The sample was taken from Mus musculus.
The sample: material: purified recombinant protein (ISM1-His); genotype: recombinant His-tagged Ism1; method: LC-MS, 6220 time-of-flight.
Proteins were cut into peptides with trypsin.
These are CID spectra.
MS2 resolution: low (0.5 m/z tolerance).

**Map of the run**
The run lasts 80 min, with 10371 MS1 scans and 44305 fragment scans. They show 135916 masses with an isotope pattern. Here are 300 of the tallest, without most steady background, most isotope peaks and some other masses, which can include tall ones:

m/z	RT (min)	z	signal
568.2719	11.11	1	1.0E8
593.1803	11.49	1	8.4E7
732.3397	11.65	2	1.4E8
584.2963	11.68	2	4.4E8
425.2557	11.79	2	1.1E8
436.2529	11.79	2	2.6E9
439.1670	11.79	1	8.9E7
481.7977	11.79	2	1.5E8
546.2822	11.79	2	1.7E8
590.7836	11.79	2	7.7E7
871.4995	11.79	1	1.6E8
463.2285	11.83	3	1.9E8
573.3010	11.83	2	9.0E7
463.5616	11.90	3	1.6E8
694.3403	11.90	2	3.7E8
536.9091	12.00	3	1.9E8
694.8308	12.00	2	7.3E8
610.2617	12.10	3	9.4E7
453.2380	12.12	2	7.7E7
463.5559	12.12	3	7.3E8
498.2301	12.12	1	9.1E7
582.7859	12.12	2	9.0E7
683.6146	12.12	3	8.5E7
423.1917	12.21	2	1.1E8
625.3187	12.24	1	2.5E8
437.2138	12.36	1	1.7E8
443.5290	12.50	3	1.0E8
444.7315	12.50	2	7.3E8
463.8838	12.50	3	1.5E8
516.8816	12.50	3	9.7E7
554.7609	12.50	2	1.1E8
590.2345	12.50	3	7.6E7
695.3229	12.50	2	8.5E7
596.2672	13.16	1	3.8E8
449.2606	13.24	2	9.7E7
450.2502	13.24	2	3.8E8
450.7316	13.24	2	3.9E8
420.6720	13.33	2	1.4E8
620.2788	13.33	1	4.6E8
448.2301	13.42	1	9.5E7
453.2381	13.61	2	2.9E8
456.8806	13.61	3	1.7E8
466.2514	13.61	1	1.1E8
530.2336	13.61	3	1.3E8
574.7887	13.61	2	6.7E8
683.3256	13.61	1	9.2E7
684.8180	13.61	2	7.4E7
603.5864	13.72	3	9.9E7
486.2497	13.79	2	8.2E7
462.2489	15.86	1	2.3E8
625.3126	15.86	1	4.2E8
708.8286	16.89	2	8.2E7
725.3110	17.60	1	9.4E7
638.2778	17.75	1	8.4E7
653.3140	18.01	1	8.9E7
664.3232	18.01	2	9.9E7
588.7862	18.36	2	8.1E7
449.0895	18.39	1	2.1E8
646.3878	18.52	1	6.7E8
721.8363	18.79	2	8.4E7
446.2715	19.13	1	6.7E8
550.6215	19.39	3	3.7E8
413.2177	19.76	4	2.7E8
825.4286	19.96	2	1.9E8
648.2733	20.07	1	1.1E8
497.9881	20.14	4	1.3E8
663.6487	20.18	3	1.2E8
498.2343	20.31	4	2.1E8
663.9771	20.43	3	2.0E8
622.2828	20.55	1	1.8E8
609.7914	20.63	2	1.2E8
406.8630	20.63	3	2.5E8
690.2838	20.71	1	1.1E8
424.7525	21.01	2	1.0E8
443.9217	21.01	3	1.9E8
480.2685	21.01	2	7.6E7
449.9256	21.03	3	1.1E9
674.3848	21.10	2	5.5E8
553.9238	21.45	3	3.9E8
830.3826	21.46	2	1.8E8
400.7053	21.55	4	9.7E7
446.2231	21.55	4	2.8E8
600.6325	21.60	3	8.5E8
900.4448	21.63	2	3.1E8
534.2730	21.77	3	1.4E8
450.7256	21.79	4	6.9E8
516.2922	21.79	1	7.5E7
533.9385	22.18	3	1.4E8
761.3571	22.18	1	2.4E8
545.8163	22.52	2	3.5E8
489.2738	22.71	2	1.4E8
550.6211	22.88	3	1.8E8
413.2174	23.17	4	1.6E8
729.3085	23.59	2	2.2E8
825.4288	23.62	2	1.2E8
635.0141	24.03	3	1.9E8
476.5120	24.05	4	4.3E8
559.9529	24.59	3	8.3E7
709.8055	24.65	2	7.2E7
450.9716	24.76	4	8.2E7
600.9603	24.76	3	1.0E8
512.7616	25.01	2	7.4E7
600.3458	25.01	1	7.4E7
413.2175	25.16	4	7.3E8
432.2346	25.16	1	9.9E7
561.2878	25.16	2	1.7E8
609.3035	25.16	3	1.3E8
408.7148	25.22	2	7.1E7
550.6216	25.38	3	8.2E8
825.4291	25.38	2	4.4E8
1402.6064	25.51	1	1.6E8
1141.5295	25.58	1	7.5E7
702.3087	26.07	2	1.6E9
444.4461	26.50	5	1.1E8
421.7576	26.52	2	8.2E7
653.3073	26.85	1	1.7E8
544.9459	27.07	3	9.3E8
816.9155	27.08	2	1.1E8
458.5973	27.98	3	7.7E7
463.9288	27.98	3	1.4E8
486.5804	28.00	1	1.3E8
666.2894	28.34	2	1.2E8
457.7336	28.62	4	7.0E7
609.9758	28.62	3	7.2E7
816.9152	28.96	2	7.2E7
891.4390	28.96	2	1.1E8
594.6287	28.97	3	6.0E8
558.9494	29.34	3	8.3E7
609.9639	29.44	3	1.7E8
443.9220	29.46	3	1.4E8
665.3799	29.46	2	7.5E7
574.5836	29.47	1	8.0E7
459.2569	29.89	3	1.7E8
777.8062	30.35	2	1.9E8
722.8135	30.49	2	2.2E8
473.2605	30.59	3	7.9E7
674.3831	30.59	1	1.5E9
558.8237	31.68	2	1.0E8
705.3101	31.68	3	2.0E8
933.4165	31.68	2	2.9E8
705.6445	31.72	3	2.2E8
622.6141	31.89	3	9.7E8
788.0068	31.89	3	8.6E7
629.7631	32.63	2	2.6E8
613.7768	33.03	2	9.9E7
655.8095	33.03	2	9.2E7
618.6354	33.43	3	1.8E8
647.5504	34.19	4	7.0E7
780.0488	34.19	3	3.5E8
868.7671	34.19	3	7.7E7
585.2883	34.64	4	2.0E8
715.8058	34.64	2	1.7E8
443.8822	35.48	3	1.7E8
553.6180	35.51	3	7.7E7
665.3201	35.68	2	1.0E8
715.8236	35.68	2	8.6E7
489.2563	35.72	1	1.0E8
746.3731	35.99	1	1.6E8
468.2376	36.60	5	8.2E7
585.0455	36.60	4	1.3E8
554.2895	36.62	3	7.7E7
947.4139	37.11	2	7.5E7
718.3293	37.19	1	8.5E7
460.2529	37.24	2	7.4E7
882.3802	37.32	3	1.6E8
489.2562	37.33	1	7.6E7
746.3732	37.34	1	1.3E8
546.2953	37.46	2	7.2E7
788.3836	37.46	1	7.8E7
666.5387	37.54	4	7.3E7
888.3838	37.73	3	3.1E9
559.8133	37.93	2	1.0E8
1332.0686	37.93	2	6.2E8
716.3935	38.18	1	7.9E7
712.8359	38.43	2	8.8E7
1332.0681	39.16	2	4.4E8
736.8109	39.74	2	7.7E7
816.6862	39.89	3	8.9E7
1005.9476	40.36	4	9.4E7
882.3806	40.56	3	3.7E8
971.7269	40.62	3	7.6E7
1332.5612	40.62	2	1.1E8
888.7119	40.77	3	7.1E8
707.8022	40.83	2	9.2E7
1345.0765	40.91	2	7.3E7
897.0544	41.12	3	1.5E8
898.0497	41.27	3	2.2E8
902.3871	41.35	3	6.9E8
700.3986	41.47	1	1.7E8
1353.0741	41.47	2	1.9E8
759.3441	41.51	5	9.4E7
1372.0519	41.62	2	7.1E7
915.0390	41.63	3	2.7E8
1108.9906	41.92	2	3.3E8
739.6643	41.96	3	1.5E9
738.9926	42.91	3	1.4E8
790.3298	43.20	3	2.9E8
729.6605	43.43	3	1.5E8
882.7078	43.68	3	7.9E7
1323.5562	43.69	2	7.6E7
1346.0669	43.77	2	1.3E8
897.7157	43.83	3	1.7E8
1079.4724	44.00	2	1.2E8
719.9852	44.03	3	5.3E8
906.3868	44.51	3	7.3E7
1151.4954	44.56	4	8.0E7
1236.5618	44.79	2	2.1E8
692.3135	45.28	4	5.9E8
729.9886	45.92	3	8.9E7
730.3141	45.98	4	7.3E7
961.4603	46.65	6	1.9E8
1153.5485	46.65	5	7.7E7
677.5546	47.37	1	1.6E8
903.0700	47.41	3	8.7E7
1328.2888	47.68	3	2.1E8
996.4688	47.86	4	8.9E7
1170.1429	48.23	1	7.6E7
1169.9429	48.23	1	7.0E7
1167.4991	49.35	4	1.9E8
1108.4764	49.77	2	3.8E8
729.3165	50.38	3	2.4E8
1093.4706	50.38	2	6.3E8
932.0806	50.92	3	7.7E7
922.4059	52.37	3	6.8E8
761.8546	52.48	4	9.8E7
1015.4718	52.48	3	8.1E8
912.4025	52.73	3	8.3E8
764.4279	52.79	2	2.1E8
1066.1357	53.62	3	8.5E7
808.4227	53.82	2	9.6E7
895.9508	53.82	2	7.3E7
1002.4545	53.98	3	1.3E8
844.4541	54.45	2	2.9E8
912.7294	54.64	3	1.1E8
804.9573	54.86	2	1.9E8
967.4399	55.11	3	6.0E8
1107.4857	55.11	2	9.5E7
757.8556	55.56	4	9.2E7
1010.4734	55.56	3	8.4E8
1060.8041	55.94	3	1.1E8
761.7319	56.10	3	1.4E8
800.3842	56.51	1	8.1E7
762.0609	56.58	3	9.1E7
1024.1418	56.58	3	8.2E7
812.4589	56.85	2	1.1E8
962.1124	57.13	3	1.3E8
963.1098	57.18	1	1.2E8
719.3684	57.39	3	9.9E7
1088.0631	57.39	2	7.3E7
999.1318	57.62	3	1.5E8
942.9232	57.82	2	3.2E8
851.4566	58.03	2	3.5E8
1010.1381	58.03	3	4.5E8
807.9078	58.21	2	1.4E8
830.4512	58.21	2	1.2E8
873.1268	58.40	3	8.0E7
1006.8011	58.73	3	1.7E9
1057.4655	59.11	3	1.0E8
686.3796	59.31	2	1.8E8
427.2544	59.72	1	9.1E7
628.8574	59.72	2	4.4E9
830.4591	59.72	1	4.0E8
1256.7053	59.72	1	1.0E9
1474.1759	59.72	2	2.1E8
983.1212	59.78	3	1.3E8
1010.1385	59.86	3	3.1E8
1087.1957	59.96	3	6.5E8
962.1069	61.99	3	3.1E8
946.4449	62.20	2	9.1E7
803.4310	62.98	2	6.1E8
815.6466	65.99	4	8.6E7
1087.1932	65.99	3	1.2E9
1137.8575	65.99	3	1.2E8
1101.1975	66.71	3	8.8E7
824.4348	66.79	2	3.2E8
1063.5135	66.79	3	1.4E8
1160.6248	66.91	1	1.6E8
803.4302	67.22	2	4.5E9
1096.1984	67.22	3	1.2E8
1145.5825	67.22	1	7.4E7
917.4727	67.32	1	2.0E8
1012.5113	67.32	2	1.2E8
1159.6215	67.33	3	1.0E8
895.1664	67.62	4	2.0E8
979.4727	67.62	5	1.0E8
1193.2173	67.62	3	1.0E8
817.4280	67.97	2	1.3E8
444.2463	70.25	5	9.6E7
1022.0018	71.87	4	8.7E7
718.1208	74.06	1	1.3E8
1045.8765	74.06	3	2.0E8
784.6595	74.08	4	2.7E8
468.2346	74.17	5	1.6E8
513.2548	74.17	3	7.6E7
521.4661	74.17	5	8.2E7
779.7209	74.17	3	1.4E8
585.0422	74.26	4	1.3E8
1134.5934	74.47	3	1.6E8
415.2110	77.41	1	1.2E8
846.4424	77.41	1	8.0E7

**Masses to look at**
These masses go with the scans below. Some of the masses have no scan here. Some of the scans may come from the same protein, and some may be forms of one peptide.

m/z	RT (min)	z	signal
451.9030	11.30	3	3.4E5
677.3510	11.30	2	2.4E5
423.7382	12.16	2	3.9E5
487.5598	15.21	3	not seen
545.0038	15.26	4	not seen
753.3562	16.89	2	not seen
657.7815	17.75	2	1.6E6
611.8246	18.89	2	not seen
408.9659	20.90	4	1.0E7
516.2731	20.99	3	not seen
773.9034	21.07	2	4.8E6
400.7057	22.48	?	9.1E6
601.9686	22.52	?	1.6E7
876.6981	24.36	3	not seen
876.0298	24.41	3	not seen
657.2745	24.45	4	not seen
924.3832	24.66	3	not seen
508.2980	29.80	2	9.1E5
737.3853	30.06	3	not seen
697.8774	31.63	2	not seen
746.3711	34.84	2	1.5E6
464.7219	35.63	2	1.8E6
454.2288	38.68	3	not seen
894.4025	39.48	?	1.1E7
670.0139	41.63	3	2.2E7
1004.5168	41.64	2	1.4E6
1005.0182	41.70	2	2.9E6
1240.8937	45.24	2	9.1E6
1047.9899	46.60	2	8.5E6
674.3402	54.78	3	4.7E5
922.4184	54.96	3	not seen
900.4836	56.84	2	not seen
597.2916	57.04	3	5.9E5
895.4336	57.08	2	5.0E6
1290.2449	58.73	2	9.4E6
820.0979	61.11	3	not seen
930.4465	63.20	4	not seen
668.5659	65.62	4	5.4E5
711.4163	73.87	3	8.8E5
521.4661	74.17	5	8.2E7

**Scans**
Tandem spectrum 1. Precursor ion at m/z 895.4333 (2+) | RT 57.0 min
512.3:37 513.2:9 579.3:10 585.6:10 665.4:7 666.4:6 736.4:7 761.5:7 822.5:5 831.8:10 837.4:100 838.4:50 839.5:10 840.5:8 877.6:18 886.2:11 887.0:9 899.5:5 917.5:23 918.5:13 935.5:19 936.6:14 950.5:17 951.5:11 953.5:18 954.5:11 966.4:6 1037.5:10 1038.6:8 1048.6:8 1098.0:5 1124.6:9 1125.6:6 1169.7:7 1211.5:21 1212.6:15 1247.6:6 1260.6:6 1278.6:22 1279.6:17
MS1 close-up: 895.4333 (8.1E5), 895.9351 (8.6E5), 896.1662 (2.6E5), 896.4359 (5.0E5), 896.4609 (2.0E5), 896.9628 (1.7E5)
Interpretation: GFQFVSSSLPDIC[+71.0371]YR (90%)
Peaks accounted for:
837.4: y6
838.4: y6 M+1
512.3: y3
1278.6: b12
1211.5: y10
935.5: b9-H2O
953.5: b9
950.5: y7
1279.6: b12 M+1
1212.6: y10 M+1
936.6: b9-H2O M+1
951.5: y7 M+1
954.5: b9 M+1
1037.5: y8
579.3: b5
513.2: y3 M+1
1124.6: y9
1038.6: y8 M+1
736.4: b7-NH3
1260.6: b12-H2O
1125.6: y9 M+1
822.5: b8-H2O

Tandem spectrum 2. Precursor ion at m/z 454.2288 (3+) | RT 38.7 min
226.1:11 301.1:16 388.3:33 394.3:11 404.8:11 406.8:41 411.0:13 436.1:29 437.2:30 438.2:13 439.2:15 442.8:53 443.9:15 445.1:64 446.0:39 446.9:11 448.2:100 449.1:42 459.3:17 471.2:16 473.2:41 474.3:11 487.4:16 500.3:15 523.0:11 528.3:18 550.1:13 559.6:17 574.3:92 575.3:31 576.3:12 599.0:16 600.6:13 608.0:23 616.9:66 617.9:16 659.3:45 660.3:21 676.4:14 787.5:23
Interpretation: GETGKNLSSENPK (80%)
Peaks accounted for:
448.2: p-H2O³⁺
574.3: y5
445.1: y8²⁺
473.2: b5
575.3: y5 M+1
608.0: b12²⁺
787.5: b8
559.6: b11²⁺
487.4: y4
599.0: b12-H2O²⁺
474.3: b5 M+1
226.1: y2-H2O
394.3: b8²⁺

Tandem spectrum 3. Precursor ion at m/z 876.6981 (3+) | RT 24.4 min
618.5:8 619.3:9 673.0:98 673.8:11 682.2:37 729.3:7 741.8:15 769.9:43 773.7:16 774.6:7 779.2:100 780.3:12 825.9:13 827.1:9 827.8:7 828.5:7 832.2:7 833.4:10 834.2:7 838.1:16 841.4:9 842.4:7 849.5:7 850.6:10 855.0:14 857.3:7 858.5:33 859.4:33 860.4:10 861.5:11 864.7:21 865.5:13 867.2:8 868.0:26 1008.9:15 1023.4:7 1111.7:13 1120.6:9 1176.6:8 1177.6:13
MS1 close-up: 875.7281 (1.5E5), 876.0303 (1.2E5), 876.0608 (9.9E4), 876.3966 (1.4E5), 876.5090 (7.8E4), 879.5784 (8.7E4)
Interpretation: DC[+71.0371]DHADEQKC[+71.0371]YSC[+71.0371]GEFGHIQK at M+2 (65%)
Peaks accounted for:
858.5: y7
1111.7: y18²⁺
841.4: y7-NH3
857.3: b7
729.3: y6

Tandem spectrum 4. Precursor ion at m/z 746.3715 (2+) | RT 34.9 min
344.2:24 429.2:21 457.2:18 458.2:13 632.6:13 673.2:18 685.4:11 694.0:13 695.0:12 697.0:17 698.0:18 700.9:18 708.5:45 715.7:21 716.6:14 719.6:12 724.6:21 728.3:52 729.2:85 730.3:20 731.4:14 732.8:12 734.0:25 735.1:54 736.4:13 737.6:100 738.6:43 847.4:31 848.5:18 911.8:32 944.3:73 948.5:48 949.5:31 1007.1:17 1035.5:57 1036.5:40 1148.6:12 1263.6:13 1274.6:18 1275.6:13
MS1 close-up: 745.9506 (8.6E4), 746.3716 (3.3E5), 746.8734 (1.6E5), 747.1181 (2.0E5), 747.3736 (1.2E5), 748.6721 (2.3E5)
Interpretation: VEDLSTC[+71.0371]NDLIAK (90%)
Peaks accounted for:
737.6: p-H2O²⁺
1035.5: y9
948.5: y8
1036.5: y9 M+1
949.5: y8 M+1
847.4: y7
344.2: b3
429.2: a4
1274.6: b11
848.5: y7 M+1
457.2: b4
697.0: y12²⁺
1275.6: b11 M+1
1263.6: y11
1148.6: y10

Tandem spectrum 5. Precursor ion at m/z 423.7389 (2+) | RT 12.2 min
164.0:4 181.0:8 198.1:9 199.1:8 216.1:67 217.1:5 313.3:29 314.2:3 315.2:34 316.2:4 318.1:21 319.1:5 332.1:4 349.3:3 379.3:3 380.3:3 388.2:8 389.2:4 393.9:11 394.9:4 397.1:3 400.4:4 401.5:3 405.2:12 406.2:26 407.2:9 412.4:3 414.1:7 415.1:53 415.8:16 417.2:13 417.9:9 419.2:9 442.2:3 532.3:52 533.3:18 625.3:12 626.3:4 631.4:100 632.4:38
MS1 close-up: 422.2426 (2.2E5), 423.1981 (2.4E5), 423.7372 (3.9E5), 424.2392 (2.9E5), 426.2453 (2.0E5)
Interpretation: SQVISNAK (90%)
Peaks accounted for:
631.4: y6
216.1: b2
415.1: p-H2O²⁺
532.3: y5
632.4: y6 M+1
315.2: b3
533.3: y5 M+1
198.1: b2-H2O
419.2: y4
332.1: y3
380.3: y7²⁺

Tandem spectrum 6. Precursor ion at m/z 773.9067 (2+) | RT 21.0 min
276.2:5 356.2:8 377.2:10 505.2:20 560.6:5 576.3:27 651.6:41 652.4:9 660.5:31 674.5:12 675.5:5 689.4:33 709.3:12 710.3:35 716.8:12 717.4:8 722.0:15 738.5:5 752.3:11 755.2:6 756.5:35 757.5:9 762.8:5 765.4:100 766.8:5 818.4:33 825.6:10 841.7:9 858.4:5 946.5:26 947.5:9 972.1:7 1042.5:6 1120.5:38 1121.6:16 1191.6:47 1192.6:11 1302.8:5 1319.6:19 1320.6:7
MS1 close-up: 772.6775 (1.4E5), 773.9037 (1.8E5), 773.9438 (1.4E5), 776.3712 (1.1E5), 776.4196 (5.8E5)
Interpretation: NIQAC[+71.0371]KELAQTTR (90%)
Peaks accounted for:
1191.6: y10
1120.5: y9
689.4: y6
818.4: y7
660.5: y11²⁺
576.3: y5
946.5: y8
505.2: y4
1319.6: y11
1121.6: y9 M+1
716.8: y12²⁺
1192.6: y10 M+1
377.2: y3
947.5: y8 M+1
356.2: b3
1320.6: y11 M+1
1042.5: b9
276.2: y2
1302.8: y11-NH3
858.4: b7

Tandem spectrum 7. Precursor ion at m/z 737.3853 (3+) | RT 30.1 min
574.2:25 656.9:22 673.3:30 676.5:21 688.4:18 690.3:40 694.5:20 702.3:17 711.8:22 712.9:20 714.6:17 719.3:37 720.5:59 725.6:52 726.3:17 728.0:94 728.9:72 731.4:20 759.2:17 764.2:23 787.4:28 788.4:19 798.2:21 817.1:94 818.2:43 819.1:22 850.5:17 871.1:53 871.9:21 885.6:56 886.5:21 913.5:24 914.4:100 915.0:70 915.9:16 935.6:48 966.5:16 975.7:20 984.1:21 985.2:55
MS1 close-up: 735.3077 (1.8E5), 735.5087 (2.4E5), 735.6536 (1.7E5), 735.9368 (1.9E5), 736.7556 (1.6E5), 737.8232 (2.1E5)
Interpretation: AAVVESHKLGGTC[+71.0371]VNVGC[+71.0371]VPK (90%)
Peaks accounted for:
985.2: y18²⁺
871.1: y16²⁺
935.6: b9 or y17²⁺
690.3: y19³⁺
673.3: y6
787.4: y7
574.2: y5
984.1: b19²⁺
731.4: p-H2O³⁺
694.5: b7
759.2: y14²⁺

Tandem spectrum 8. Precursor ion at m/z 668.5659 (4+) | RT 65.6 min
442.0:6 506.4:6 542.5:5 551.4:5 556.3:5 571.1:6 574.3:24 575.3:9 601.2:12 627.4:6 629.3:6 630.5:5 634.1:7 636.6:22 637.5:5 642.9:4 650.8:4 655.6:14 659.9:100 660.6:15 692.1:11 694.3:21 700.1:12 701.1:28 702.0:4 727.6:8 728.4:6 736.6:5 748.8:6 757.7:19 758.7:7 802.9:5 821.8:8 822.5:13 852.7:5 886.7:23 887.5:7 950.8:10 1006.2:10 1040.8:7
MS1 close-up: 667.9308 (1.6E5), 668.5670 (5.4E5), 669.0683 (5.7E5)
Interpretation: HSSVYPTQEELEAVQNMVSHTER (99%)
Peaks accounted for:
701.1: y12²⁺ or b12²⁺
574.3: b5
886.7: y15²⁺
636.6: y11²⁺ or b11²⁺
757.7: y13²⁺
692.1: b12-H2O²⁺ or y12-H2O²⁺
950.8: y16²⁺
575.3: b5 M+1
821.8: y14²⁺
629.3: y5
551.4: y9²⁺
556.3: b5-H2O

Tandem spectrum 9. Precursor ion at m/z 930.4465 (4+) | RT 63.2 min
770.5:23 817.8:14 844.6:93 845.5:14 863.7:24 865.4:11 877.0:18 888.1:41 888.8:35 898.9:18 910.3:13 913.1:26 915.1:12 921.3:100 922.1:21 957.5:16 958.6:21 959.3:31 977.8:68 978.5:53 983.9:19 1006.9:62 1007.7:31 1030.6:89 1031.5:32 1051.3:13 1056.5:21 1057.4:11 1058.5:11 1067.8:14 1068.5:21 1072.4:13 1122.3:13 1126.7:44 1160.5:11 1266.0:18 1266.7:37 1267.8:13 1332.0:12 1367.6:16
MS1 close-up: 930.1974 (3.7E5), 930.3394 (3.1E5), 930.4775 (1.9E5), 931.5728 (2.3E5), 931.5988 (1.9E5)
Interpretation: VLEC[+71.0371]LASGIVMPDGSGIYDPC[+71.0371]EKEATDAIGHLDR at M+2 (90%)
Peaks accounted for:
1030.6: y29³⁺
977.8: y27³⁺
1006.9: y28³⁺
888.1: y24³⁺
1266.7: b12-H2O
1056.5: b10
1068.5: y10
958.6: y26³⁺
1266.0: y23²⁺
957.5: b9
1267.8: b12-H2O M+1
1057.4: b10 M+1

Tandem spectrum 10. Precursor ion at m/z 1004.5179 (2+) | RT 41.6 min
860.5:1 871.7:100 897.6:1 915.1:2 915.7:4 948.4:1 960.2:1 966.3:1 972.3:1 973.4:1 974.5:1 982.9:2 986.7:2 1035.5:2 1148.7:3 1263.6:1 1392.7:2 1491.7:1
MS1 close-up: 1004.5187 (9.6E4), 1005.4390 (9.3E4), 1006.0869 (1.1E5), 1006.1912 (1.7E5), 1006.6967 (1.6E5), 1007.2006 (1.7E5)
Interpretation: TLSSKVEDLSTC[+71.0371]NDLIAK (90%)
Peaks accounted for:
1148.7: y10
1392.7: y12
948.4: y8

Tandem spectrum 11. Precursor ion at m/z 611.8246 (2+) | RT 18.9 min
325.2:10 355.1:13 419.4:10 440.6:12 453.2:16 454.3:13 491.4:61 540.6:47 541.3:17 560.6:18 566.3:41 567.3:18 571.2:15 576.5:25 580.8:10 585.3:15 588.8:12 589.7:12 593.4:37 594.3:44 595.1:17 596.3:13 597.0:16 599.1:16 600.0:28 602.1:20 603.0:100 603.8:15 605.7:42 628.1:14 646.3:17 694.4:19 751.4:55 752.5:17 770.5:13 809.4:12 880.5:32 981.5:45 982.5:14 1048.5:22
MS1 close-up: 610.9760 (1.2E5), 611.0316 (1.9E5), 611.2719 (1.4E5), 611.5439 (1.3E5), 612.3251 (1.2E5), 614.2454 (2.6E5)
Interpretation: AAVTEGKLYDR (99%)
Peaks accounted for:
603.0: p-H2O²⁺
491.4: y8²⁺
751.4: y6
540.6: y9²⁺
981.5: y8
566.3: y4
880.5: y7
576.5: y10²⁺
1048.5: b10
694.4: y5
567.3: y4 M+1
453.2: y3
982.5: y8 M+1
770.5: b8
325.2: b4-H2O

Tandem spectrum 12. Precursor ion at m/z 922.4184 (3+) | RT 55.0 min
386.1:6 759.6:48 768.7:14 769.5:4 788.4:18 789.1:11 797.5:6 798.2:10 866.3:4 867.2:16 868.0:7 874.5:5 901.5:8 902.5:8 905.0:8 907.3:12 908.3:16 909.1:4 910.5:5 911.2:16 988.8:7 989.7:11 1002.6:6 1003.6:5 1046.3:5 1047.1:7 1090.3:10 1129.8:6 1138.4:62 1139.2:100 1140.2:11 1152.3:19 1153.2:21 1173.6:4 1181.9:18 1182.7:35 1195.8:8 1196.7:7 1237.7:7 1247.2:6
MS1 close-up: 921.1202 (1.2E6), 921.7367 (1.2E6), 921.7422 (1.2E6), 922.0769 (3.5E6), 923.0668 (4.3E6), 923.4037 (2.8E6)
Interpretation: no reliable match

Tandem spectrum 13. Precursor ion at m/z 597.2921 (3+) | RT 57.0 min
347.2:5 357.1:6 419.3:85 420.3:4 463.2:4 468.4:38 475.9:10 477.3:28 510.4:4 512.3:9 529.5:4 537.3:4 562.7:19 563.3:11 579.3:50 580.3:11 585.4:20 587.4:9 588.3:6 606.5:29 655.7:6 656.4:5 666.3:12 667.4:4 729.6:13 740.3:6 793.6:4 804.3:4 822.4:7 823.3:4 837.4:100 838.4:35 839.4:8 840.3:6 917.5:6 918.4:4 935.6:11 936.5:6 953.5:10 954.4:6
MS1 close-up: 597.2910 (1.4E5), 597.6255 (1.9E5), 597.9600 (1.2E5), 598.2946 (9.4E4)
Same neutral mass as scan 1, at another charge and at about the same time. Shared peaks include scan 1's b5, b9, y3 and y6.
Interpretation: GFQFVSSSLPDIC[+71.0371]YR (90%)
Peaks accounted for:
837.4: y6
419.3: y6²⁺
579.3: b5
468.4: b9-H2O²⁺
838.4: y6 M+1
606.5: y10²⁺
477.3: b9²⁺
562.7: y9²⁺
729.6: y12²⁺
666.3: b6
580.3: b5 M+1
953.5: b9
475.9: y7²⁺
512.3: y3
822.4: b8-H2O
954.4: b9 M+1
740.3: y5
463.2: b4-NH3
667.4: b6 M+1
793.6: y13²⁺
510.4: y8-H2O²⁺

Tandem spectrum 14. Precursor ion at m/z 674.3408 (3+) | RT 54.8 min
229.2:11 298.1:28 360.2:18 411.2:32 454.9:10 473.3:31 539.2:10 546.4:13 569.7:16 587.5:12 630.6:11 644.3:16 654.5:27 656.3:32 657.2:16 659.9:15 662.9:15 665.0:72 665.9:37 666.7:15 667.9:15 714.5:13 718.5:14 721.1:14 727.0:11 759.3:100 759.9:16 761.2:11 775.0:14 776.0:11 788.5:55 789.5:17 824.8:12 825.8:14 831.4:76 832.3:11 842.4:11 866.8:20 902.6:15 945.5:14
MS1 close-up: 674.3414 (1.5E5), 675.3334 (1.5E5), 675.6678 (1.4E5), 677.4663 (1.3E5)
Interpretation: AADDSKEVESFQQLLNAR (90%)
Peaks accounted for:
831.4: b15²⁺
473.3: y4
654.5: b12²⁺
360.2: y3
945.5: b9
718.5: b13²⁺
775.0: b14²⁺
714.5: y6
824.8: y14²⁺
229.2: y2-NH3
842.4: y7
539.2: y9²⁺

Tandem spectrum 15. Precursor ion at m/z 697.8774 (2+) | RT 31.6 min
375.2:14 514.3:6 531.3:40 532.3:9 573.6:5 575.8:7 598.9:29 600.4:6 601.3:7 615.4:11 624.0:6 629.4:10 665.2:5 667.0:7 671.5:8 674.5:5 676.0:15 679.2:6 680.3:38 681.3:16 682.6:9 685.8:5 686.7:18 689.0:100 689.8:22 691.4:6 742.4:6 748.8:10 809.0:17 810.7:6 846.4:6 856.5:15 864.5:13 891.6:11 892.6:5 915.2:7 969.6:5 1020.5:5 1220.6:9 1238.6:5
Interpretation: no peptide assigned

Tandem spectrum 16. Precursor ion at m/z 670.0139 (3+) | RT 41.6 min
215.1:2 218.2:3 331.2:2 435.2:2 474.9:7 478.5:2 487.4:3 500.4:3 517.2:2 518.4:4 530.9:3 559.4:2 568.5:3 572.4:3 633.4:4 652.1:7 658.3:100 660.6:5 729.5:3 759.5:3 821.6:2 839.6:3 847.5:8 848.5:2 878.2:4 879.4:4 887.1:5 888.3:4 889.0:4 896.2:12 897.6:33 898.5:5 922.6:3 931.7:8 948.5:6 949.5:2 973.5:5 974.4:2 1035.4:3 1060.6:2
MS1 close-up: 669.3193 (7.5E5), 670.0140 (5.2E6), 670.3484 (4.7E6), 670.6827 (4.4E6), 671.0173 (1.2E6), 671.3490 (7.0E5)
Relative to scan 4, the neutral mass is about 516.29 Da heavier. Shared peaks include that scan's y7, y8 and y9. Moved by the same mass: that scan's b4 to 973.5 (b9 here).
Interpretation: TLSSKVEDLSTC[+71.0371]NDLIAK (90%)
Peaks accounted for:
897.6: y16²⁺
896.2: b16²⁺
847.5: y7
931.7: b17²⁺
474.9: y8²⁺
948.5: y8
973.5: b9
518.4: y9²⁺
500.4: b5-NH3
487.4: b9²⁺
839.6: b15²⁺
530.9: b10²⁺
218.2: y2
1035.4: y9
572.4: b11-H2O²⁺
215.1: b2
848.5: y7 M+1
1060.6: b10
949.5: y8 M+1
559.4: y5
517.2: b5
331.2: y3
974.4: b9 M+1

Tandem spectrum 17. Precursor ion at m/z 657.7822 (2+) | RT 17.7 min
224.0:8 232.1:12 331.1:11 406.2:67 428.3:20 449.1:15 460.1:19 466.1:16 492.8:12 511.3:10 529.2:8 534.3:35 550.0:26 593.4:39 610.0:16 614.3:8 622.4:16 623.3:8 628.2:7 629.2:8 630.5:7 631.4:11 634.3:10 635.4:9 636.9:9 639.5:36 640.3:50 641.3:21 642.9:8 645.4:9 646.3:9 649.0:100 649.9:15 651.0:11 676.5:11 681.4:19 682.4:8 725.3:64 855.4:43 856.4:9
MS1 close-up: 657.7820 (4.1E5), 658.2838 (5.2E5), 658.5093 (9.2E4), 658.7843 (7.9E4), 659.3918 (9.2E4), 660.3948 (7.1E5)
Interpretation: [+42.0106]-SSNEC[+71.0371]FKC[+71.0371]GR (90%)
Peaks accounted for:
649.0: p-H2O²⁺
406.2: y3
855.4: y6
593.4: y9²⁺
534.3: y4
550.0: y8²⁺
428.3: y6²⁺
681.4: y5
460.1: b4
492.8: y7²⁺
232.1: y2
331.1: b3
634.3: b5
856.4: y6 M+1
682.4: y5 M+1

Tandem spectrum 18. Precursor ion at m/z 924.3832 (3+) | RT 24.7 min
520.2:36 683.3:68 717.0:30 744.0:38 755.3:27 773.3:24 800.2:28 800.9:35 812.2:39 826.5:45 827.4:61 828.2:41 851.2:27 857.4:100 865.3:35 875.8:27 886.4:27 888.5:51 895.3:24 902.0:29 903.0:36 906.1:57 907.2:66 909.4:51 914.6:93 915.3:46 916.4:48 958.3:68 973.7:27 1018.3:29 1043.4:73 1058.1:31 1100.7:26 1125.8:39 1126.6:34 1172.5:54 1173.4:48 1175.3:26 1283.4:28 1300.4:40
Interpretation: C[+71.0371]GESGHLAKDC[+71.0371]DLQEDAC[+71.0371]YNC[+71.0371]GR (90%)
Peaks accounted for:
857.4: y6
1043.4: y8
683.3: y5
958.3: b17²⁺
1172.5: y9
909.4: y14²⁺
1173.4: y9 M+1
826.5: b8
1300.4: y10
520.2: y4
865.3: b15²⁺
800.2: b14²⁺
1283.4: y10-NH3
973.7: y15²⁺
755.3: b7

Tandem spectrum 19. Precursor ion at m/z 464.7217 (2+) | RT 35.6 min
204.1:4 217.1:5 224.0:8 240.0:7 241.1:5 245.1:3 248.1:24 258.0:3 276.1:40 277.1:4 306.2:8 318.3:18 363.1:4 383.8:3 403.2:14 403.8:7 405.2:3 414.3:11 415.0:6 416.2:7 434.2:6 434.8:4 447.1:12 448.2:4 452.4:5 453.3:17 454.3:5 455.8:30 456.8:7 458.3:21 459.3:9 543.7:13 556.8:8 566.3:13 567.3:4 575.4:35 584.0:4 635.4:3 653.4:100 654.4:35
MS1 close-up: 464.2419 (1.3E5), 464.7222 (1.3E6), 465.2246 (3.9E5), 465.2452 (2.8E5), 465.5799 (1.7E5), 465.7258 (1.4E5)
Interpretation: TC[+71.0371]SLFMR (90%)
Peaks accounted for:
653.4: y5
276.1: b2
654.4: y5 M+1
455.8: p-H2O²⁺
248.1: a2
318.3: y5-H2O²⁺
453.3: y3
566.3: y4
414.3: y6²⁺
306.2: y2
454.3: y3 M+1
363.1: b3
567.3: y4 M+1
635.4: y5-H2O

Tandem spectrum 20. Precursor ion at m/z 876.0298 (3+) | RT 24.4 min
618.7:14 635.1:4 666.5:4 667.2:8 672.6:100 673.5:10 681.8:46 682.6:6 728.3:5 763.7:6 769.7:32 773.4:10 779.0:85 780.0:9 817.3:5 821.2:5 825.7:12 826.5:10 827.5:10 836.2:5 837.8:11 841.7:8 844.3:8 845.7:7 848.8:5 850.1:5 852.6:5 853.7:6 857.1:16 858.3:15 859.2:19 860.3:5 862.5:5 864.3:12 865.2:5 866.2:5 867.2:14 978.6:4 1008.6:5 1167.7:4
Interpretation: DC[+71.0371]DHADEQKC[+71.0371]YSC[+71.0371]GEFGHIQK (90%)
Peaks accounted for:
769.7: b12²⁺
837.8: y20³⁺
827.5: b20³⁺
728.3: b6

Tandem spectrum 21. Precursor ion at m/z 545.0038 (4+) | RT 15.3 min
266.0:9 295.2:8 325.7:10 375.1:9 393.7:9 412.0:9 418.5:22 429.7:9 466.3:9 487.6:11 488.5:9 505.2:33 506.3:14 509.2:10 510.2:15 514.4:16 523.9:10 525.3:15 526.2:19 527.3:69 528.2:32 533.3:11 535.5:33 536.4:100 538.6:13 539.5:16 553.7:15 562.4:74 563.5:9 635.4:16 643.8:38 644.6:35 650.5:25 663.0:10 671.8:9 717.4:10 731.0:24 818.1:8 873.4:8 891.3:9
Interpretation: EREQC[+71.0371]C[+71.0371]YNC[+71.0371]GKPGHLAR (90%)
Peaks accounted for:
562.4: y10²⁺
643.8: y11²⁺
505.2: y9²⁺
535.5: y5-H2O
650.5: y6
731.0: y12²⁺
418.5: y8²⁺
526.2: b4-NH3
510.2: b11³⁺
525.3: b4-H2O
717.4: b5
671.8: b9²⁺
891.3: b6
818.1: y13²⁺

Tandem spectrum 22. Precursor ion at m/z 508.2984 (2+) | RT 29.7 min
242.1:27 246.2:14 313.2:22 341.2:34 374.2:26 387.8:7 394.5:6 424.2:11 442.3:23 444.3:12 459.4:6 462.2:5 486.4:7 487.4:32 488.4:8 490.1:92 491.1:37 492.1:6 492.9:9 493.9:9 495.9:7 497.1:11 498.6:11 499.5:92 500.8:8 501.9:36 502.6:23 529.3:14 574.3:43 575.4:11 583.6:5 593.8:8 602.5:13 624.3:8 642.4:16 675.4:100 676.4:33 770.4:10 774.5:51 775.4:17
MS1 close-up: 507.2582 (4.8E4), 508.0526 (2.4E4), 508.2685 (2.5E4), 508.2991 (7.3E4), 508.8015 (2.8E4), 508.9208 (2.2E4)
Interpretation: AGIVTSLQAR (99%)
Peaks accounted for:
675.4: y6
499.5: p-H2O²⁺
774.5: y7
574.3: y5
341.2: b4
676.4: y6 M+1
487.4: y4
242.1: b3
374.2: y3
442.3: b5
313.2: a4
775.4: y7 M+1
642.4: b7
246.2: y2
529.3: b6
444.3: y8²⁺
424.2: b5-H2O
575.4: y5 M+1
770.4: b8
488.4: y4 M+1
624.3: b7-H2O
387.8: y7²⁺

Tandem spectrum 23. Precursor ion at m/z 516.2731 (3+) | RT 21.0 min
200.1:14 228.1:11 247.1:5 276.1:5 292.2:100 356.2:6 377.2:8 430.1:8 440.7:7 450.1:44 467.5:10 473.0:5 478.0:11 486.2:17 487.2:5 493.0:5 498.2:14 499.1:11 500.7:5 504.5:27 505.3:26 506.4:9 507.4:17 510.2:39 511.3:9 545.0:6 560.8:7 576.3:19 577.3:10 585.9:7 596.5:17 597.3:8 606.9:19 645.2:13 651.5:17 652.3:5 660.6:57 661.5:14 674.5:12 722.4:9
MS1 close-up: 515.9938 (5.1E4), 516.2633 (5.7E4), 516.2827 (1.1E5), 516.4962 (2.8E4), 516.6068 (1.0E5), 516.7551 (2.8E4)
The same neutral mass as scan 6, at another charge and at about the same time. Recurring here: scan 6's b3, y2, y3, y5 and y11²⁺.
Interpretation: NIQAC[+71.0371]KELAQTTR (90%)
Peaks accounted for:
660.6: y11²⁺
510.2: p-H2O³⁺
576.3: y5
596.5: y10²⁺
486.2: b8²⁺
200.1: a2
228.1: b2
377.2: y3
440.7: y11³⁺
560.8: y9²⁺
585.9: b10²⁺
356.2: b3
276.1: y2

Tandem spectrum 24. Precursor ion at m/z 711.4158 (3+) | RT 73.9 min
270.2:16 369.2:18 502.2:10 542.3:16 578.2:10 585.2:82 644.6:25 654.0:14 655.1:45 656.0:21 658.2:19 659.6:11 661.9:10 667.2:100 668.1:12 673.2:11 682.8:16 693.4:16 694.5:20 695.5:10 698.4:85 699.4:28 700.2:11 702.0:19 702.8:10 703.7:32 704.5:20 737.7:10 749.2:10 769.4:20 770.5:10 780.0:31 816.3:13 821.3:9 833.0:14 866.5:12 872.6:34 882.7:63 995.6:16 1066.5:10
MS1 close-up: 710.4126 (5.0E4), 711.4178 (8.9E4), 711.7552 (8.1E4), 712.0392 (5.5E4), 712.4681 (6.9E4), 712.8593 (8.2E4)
Interpretation: GLVVPSALVTAILEAPVTEPR (85%)
Peaks accounted for:
698.4: y6
882.7: y17²⁺
699.4: y6 M+1
769.4: y7
369.2: b4
270.2: b3
682.8: b14²⁺
816.3: b17²⁺
866.5: b18²⁺
770.5: y7 M+1
502.2: y4

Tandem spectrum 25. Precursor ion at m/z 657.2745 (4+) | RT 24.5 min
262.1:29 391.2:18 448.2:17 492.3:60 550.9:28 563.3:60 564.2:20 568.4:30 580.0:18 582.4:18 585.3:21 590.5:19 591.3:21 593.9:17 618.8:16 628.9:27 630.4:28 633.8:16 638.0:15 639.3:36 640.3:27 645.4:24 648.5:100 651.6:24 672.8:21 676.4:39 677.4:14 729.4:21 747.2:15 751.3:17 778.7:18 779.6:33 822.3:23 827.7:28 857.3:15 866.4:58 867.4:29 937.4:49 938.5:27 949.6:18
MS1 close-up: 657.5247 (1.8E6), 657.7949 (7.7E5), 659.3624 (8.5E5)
Interpretation: DC[+71.0371]DHADEQKC[+71.0371]YSC[+71.0371]GEFGHIQK (90%)
Peaks accounted for:
779.6: y19³⁺
262.1: a2
827.7: b20³⁺
729.4: y6
582.4: y5
949.6: b15²⁺
747.2: b18³⁺
857.3: b7

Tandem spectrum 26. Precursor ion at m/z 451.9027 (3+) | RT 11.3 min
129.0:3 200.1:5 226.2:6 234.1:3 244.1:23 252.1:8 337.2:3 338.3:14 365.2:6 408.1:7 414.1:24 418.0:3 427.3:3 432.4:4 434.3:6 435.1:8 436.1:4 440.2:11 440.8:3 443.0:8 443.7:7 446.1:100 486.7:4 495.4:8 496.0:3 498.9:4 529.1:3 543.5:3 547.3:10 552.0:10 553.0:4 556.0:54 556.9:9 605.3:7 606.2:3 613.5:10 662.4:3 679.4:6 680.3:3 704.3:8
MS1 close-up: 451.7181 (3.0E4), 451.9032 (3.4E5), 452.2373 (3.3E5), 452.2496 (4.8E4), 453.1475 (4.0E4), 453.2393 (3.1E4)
Interpretation: GGHIAKDC[+71.0371]KEPK (90%)
Peaks accounted for:
446.1: p-H2O³⁺
556.0: b10²⁺
414.1: y10³⁺
244.1: y2
338.3: y5²⁺
552.0: y9²⁺
495.4: y8²⁺
252.1: b3
679.4: b7
226.2: y2-H2O
365.2: b4
234.1: b3-H2O
680.3: b7 M+1

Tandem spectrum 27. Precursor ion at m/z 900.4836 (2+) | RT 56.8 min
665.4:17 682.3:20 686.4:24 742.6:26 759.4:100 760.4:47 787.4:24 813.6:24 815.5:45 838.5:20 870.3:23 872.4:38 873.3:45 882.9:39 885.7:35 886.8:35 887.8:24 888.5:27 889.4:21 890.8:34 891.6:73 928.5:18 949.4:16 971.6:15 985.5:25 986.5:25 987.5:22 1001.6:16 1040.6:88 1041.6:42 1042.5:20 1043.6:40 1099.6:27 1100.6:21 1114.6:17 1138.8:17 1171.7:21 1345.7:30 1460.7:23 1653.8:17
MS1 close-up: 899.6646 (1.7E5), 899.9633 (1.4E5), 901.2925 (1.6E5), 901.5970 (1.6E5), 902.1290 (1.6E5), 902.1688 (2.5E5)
Interpretation: LLLDC[+71.0371]QDIENQLALK (90%)
Peaks accounted for:
891.6: p-H2O²⁺
815.5: y7
1043.6: y9
872.4: b7
1345.7: y11
985.5: b8
787.4: y13²⁺
686.4: y6
1460.7: y12
1171.7: y10
928.5: y8
1114.6: b9
1653.8: b14

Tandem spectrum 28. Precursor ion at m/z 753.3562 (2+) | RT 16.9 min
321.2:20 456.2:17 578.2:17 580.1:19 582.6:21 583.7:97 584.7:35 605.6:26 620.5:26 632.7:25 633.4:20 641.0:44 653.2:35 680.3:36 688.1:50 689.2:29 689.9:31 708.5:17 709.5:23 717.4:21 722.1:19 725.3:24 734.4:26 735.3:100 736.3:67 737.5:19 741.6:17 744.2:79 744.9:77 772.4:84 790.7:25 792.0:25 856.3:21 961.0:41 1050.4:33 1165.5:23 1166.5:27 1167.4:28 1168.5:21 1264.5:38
Interpretation: IQVDYDGHC[+71.0371]KEK (90%)
Peaks accounted for:
583.7: y9²⁺
772.4: y6
744.2: p-H2O²⁺
1264.5: y10
680.3: b11²⁺
1050.4: y8
734.4: b6
632.7: y10²⁺
1165.5: y9
717.4: b6-NH3
456.2: b4
578.2: y4

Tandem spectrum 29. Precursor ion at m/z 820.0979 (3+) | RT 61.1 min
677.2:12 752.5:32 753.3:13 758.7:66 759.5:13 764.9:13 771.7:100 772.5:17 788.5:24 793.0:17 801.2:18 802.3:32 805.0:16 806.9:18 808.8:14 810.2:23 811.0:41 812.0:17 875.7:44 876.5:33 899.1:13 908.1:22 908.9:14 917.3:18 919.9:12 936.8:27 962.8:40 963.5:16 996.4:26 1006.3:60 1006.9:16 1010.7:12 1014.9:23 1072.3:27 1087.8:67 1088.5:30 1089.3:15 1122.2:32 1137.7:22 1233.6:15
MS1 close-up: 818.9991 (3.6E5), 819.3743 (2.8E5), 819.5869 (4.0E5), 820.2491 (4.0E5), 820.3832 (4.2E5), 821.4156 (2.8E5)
Interpretation: IAVYSC[+71.0371]PFDGMITETKGTVLIK at M+1 (90%)
Peaks accounted for:
1087.8: y19²⁺
758.7: y7 or y20³⁺
1006.3: y18²⁺
875.7: y16²⁺
962.8: y17²⁺

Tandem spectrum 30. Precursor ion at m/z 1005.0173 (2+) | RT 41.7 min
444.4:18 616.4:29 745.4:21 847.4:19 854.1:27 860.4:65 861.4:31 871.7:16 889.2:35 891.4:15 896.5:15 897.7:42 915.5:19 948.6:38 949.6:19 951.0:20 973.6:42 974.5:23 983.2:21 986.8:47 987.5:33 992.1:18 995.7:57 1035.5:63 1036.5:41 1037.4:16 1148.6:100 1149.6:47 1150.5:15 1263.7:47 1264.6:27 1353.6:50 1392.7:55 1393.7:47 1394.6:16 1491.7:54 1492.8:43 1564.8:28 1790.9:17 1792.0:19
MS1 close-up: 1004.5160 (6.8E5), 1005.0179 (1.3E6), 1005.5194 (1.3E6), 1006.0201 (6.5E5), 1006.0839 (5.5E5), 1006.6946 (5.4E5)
Interpretation: TLSSKVEDLSTC[+71.0371]NDLIAK at M+1 (90%)
Peaks accounted for:
1148.6: y10
860.4: b8
1035.5: y9
995.7: p-H2O²⁺
1392.7: y12
1491.7: y13
1149.6: y10 M+1
1393.7: y12 M+1
1263.7: y11
1492.8: y13 M+1
897.7: y16²⁺
973.6: b9
1036.5: y9 M+1
948.6: y8
861.4: b8 M+1
616.4: b6
1564.8: b14
1264.6: y11 M+1
854.1: y15²⁺
974.5: b9 M+1
745.4: b7
949.6: y8 M+1
1792.0: b16 M+1
847.4: y7
444.4: y4
1790.9: b16

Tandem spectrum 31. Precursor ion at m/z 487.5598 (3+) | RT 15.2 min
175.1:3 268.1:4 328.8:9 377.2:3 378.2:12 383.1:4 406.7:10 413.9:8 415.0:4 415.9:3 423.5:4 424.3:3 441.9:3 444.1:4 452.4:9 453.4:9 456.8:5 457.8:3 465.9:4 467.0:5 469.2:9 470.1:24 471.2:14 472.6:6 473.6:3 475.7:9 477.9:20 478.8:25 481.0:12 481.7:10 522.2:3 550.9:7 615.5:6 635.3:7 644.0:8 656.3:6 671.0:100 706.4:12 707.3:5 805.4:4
Interpretation: C[+71.0371]GETGHVAINC[+71.0371]SK (90%)
Peaks accounted for:
470.1: b9²⁺
706.4: y6
378.2: b7²⁺
328.8: b6²⁺
413.9: b8²⁺
644.0: y12²⁺
635.3: y5
550.9: y10²⁺
656.3: b6
615.5: y11²⁺
707.3: y6 M+1
805.4: y7
444.1: b4-H2O
522.2: y4

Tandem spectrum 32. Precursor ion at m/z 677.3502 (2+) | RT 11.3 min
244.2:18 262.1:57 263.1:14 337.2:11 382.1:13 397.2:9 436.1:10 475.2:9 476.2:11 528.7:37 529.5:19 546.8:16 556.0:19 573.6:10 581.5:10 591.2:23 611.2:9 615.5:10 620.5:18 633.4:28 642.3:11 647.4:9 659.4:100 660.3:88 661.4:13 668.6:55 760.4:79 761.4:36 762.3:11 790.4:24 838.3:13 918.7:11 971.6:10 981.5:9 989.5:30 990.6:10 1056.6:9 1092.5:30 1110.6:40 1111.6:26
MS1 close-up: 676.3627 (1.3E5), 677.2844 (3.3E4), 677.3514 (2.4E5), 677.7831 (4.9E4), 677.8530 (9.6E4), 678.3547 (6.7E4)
Interpretation: GGHIAKDC[+71.0371]KEPK (90%)
Peaks accounted for:
668.6: p-H2O²⁺
1110.6: b10
989.5: y8
1092.5: b10-H2O
1111.6: b10 M+1
790.4: y6
556.0: b10²⁺
244.2: y2
620.5: y10²⁺
337.2: a4
918.7: y7
971.6: y8-H2O
990.6: y8 M+1
436.1: b5
981.5: b9

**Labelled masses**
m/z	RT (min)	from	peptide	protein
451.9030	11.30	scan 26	GGHIAKDC[+71.0371]KEPK	Cnbp
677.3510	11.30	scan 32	GGHIAKDC[+71.0371]KEPK	Cnbp
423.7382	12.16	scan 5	SQVISNAK	Hspa4
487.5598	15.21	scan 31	C[+71.0371]GETGHVAINC[+71.0371]SK	Cnbp
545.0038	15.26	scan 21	EREQC[+71.0371]C[+71.0371]YNC[+71.0371]GKPGHLAR	Cnbp
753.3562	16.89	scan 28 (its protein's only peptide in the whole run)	IQVDYDGHC[+71.0371]KEK	Fstl1 (rests on one peptide)
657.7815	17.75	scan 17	[+42.0106]-SSNEC[+71.0371]FKC[+71.0371]GR	Cnbp
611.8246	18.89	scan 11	AAVTEGKLYDR	Clstn3
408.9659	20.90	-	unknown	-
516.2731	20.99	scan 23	NIQAC[+71.0371]KELAQTTR	Cct8
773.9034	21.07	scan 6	NIQAC[+71.0371]KELAQTTR	Cct8
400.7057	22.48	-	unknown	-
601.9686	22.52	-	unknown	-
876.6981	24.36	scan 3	DC[+71.0371]DHADEQKC[+71.0371]YSC[+71.0371]GEFGHIQK at M+2 (uncertain)	Cnbp, if the peptide is right
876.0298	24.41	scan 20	DC[+71.0371]DHADEQKC[+71.0371]YSC[+71.0371]GEFGHIQK	Cnbp
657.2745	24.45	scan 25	DC[+71.0371]DHADEQKC[+71.0371]YSC[+71.0371]GEFGHIQK	Cnbp
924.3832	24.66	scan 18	C[+71.0371]GESGHLAKDC[+71.0371]DLQEDAC[+71.0371]YNC[+71.0371]GR	a variant or close relative of Cnbp
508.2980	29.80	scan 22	AGIVTSLQAR	Mcm2
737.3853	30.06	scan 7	AAVVESHKLGGTC[+71.0371]VNVGC[+71.0371]VPK	Gsr
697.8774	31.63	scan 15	unknown	-
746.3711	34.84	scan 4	VEDLSTC[+71.0371]NDLIAK	Osbp
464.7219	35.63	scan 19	TC[+71.0371]SLFMR	Srrt
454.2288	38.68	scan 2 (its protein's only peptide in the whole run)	GETGKNLSSENPK (uncertain)	Gimap1, if the peptide is right (rests on one peptide)
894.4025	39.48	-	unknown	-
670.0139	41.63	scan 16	TLSSKVEDLSTC[+71.0371]NDLIAK	Osbp
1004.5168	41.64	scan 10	TLSSKVEDLSTC[+71.0371]NDLIAK	Osbp
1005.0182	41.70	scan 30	TLSSKVEDLSTC[+71.0371]NDLIAK at M+1	Osbp
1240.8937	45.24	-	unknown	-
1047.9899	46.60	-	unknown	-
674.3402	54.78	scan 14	AADDSKEVESFQQLLNAR	Vps52
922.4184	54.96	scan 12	unknown	-
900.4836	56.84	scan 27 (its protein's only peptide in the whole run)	LLLDC[+71.0371]QDIENQLALK	Syne2 (rests on one peptide)
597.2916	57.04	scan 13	GFQFVSSSLPDIC[+71.0371]YR	Cnbp
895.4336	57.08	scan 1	GFQFVSSSLPDIC[+71.0371]YR	Cnbp
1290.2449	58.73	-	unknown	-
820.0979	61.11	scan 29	IAVYSC[+71.0371]PFDGMITETKGTVLIK at M+1	Cct8
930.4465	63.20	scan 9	VLEC[+71.0371]LASGIVMPDGSGIYDPC[+71.0371]EKEATDAIGHLDR at M+2	Ilf3
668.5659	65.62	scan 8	HSSVYPTQEELEAVQNMVSHTER	Ilf3
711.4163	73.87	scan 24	GLVVPSALVTAILEAPVTEPR	Vps52
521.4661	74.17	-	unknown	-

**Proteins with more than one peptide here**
- Scans 1, 13, 17, 18, 20, 21, 25, 26, 31 and 32: 7 peptides of CCHC-type zinc finger nucleic acid binding protein (Cnbp, P53996) or of its close relatives. Scan 3 may belong here too.
- Scans 4, 10, 16 and 30: 2 peptides of Oxysterol-binding protein 1 (Osbp, Q3B7Z2). These scans cover residues 211-228 of its 805 residues.
- Scans 6, 23 and 29: 2 peptides of T-complex protein 1 subunit theta (Cct8, P42932). These scans cover residues 32-44 and 239-260 of its 548 residues.
- Scans 8 and 9: 2 peptides of Interleukin enhancer-binding factor 3 (Ilf3, Q9Z1X4). These scans cover residues 18-40 and 275-308 of its 898 residues.
- Scans 14 and 24: 2 peptides of Vacuolar protein sorting-associated protein 52 homolog (Vps52, Q8C754). These scans cover residues 174-194 and 579-596 of its 723 residues.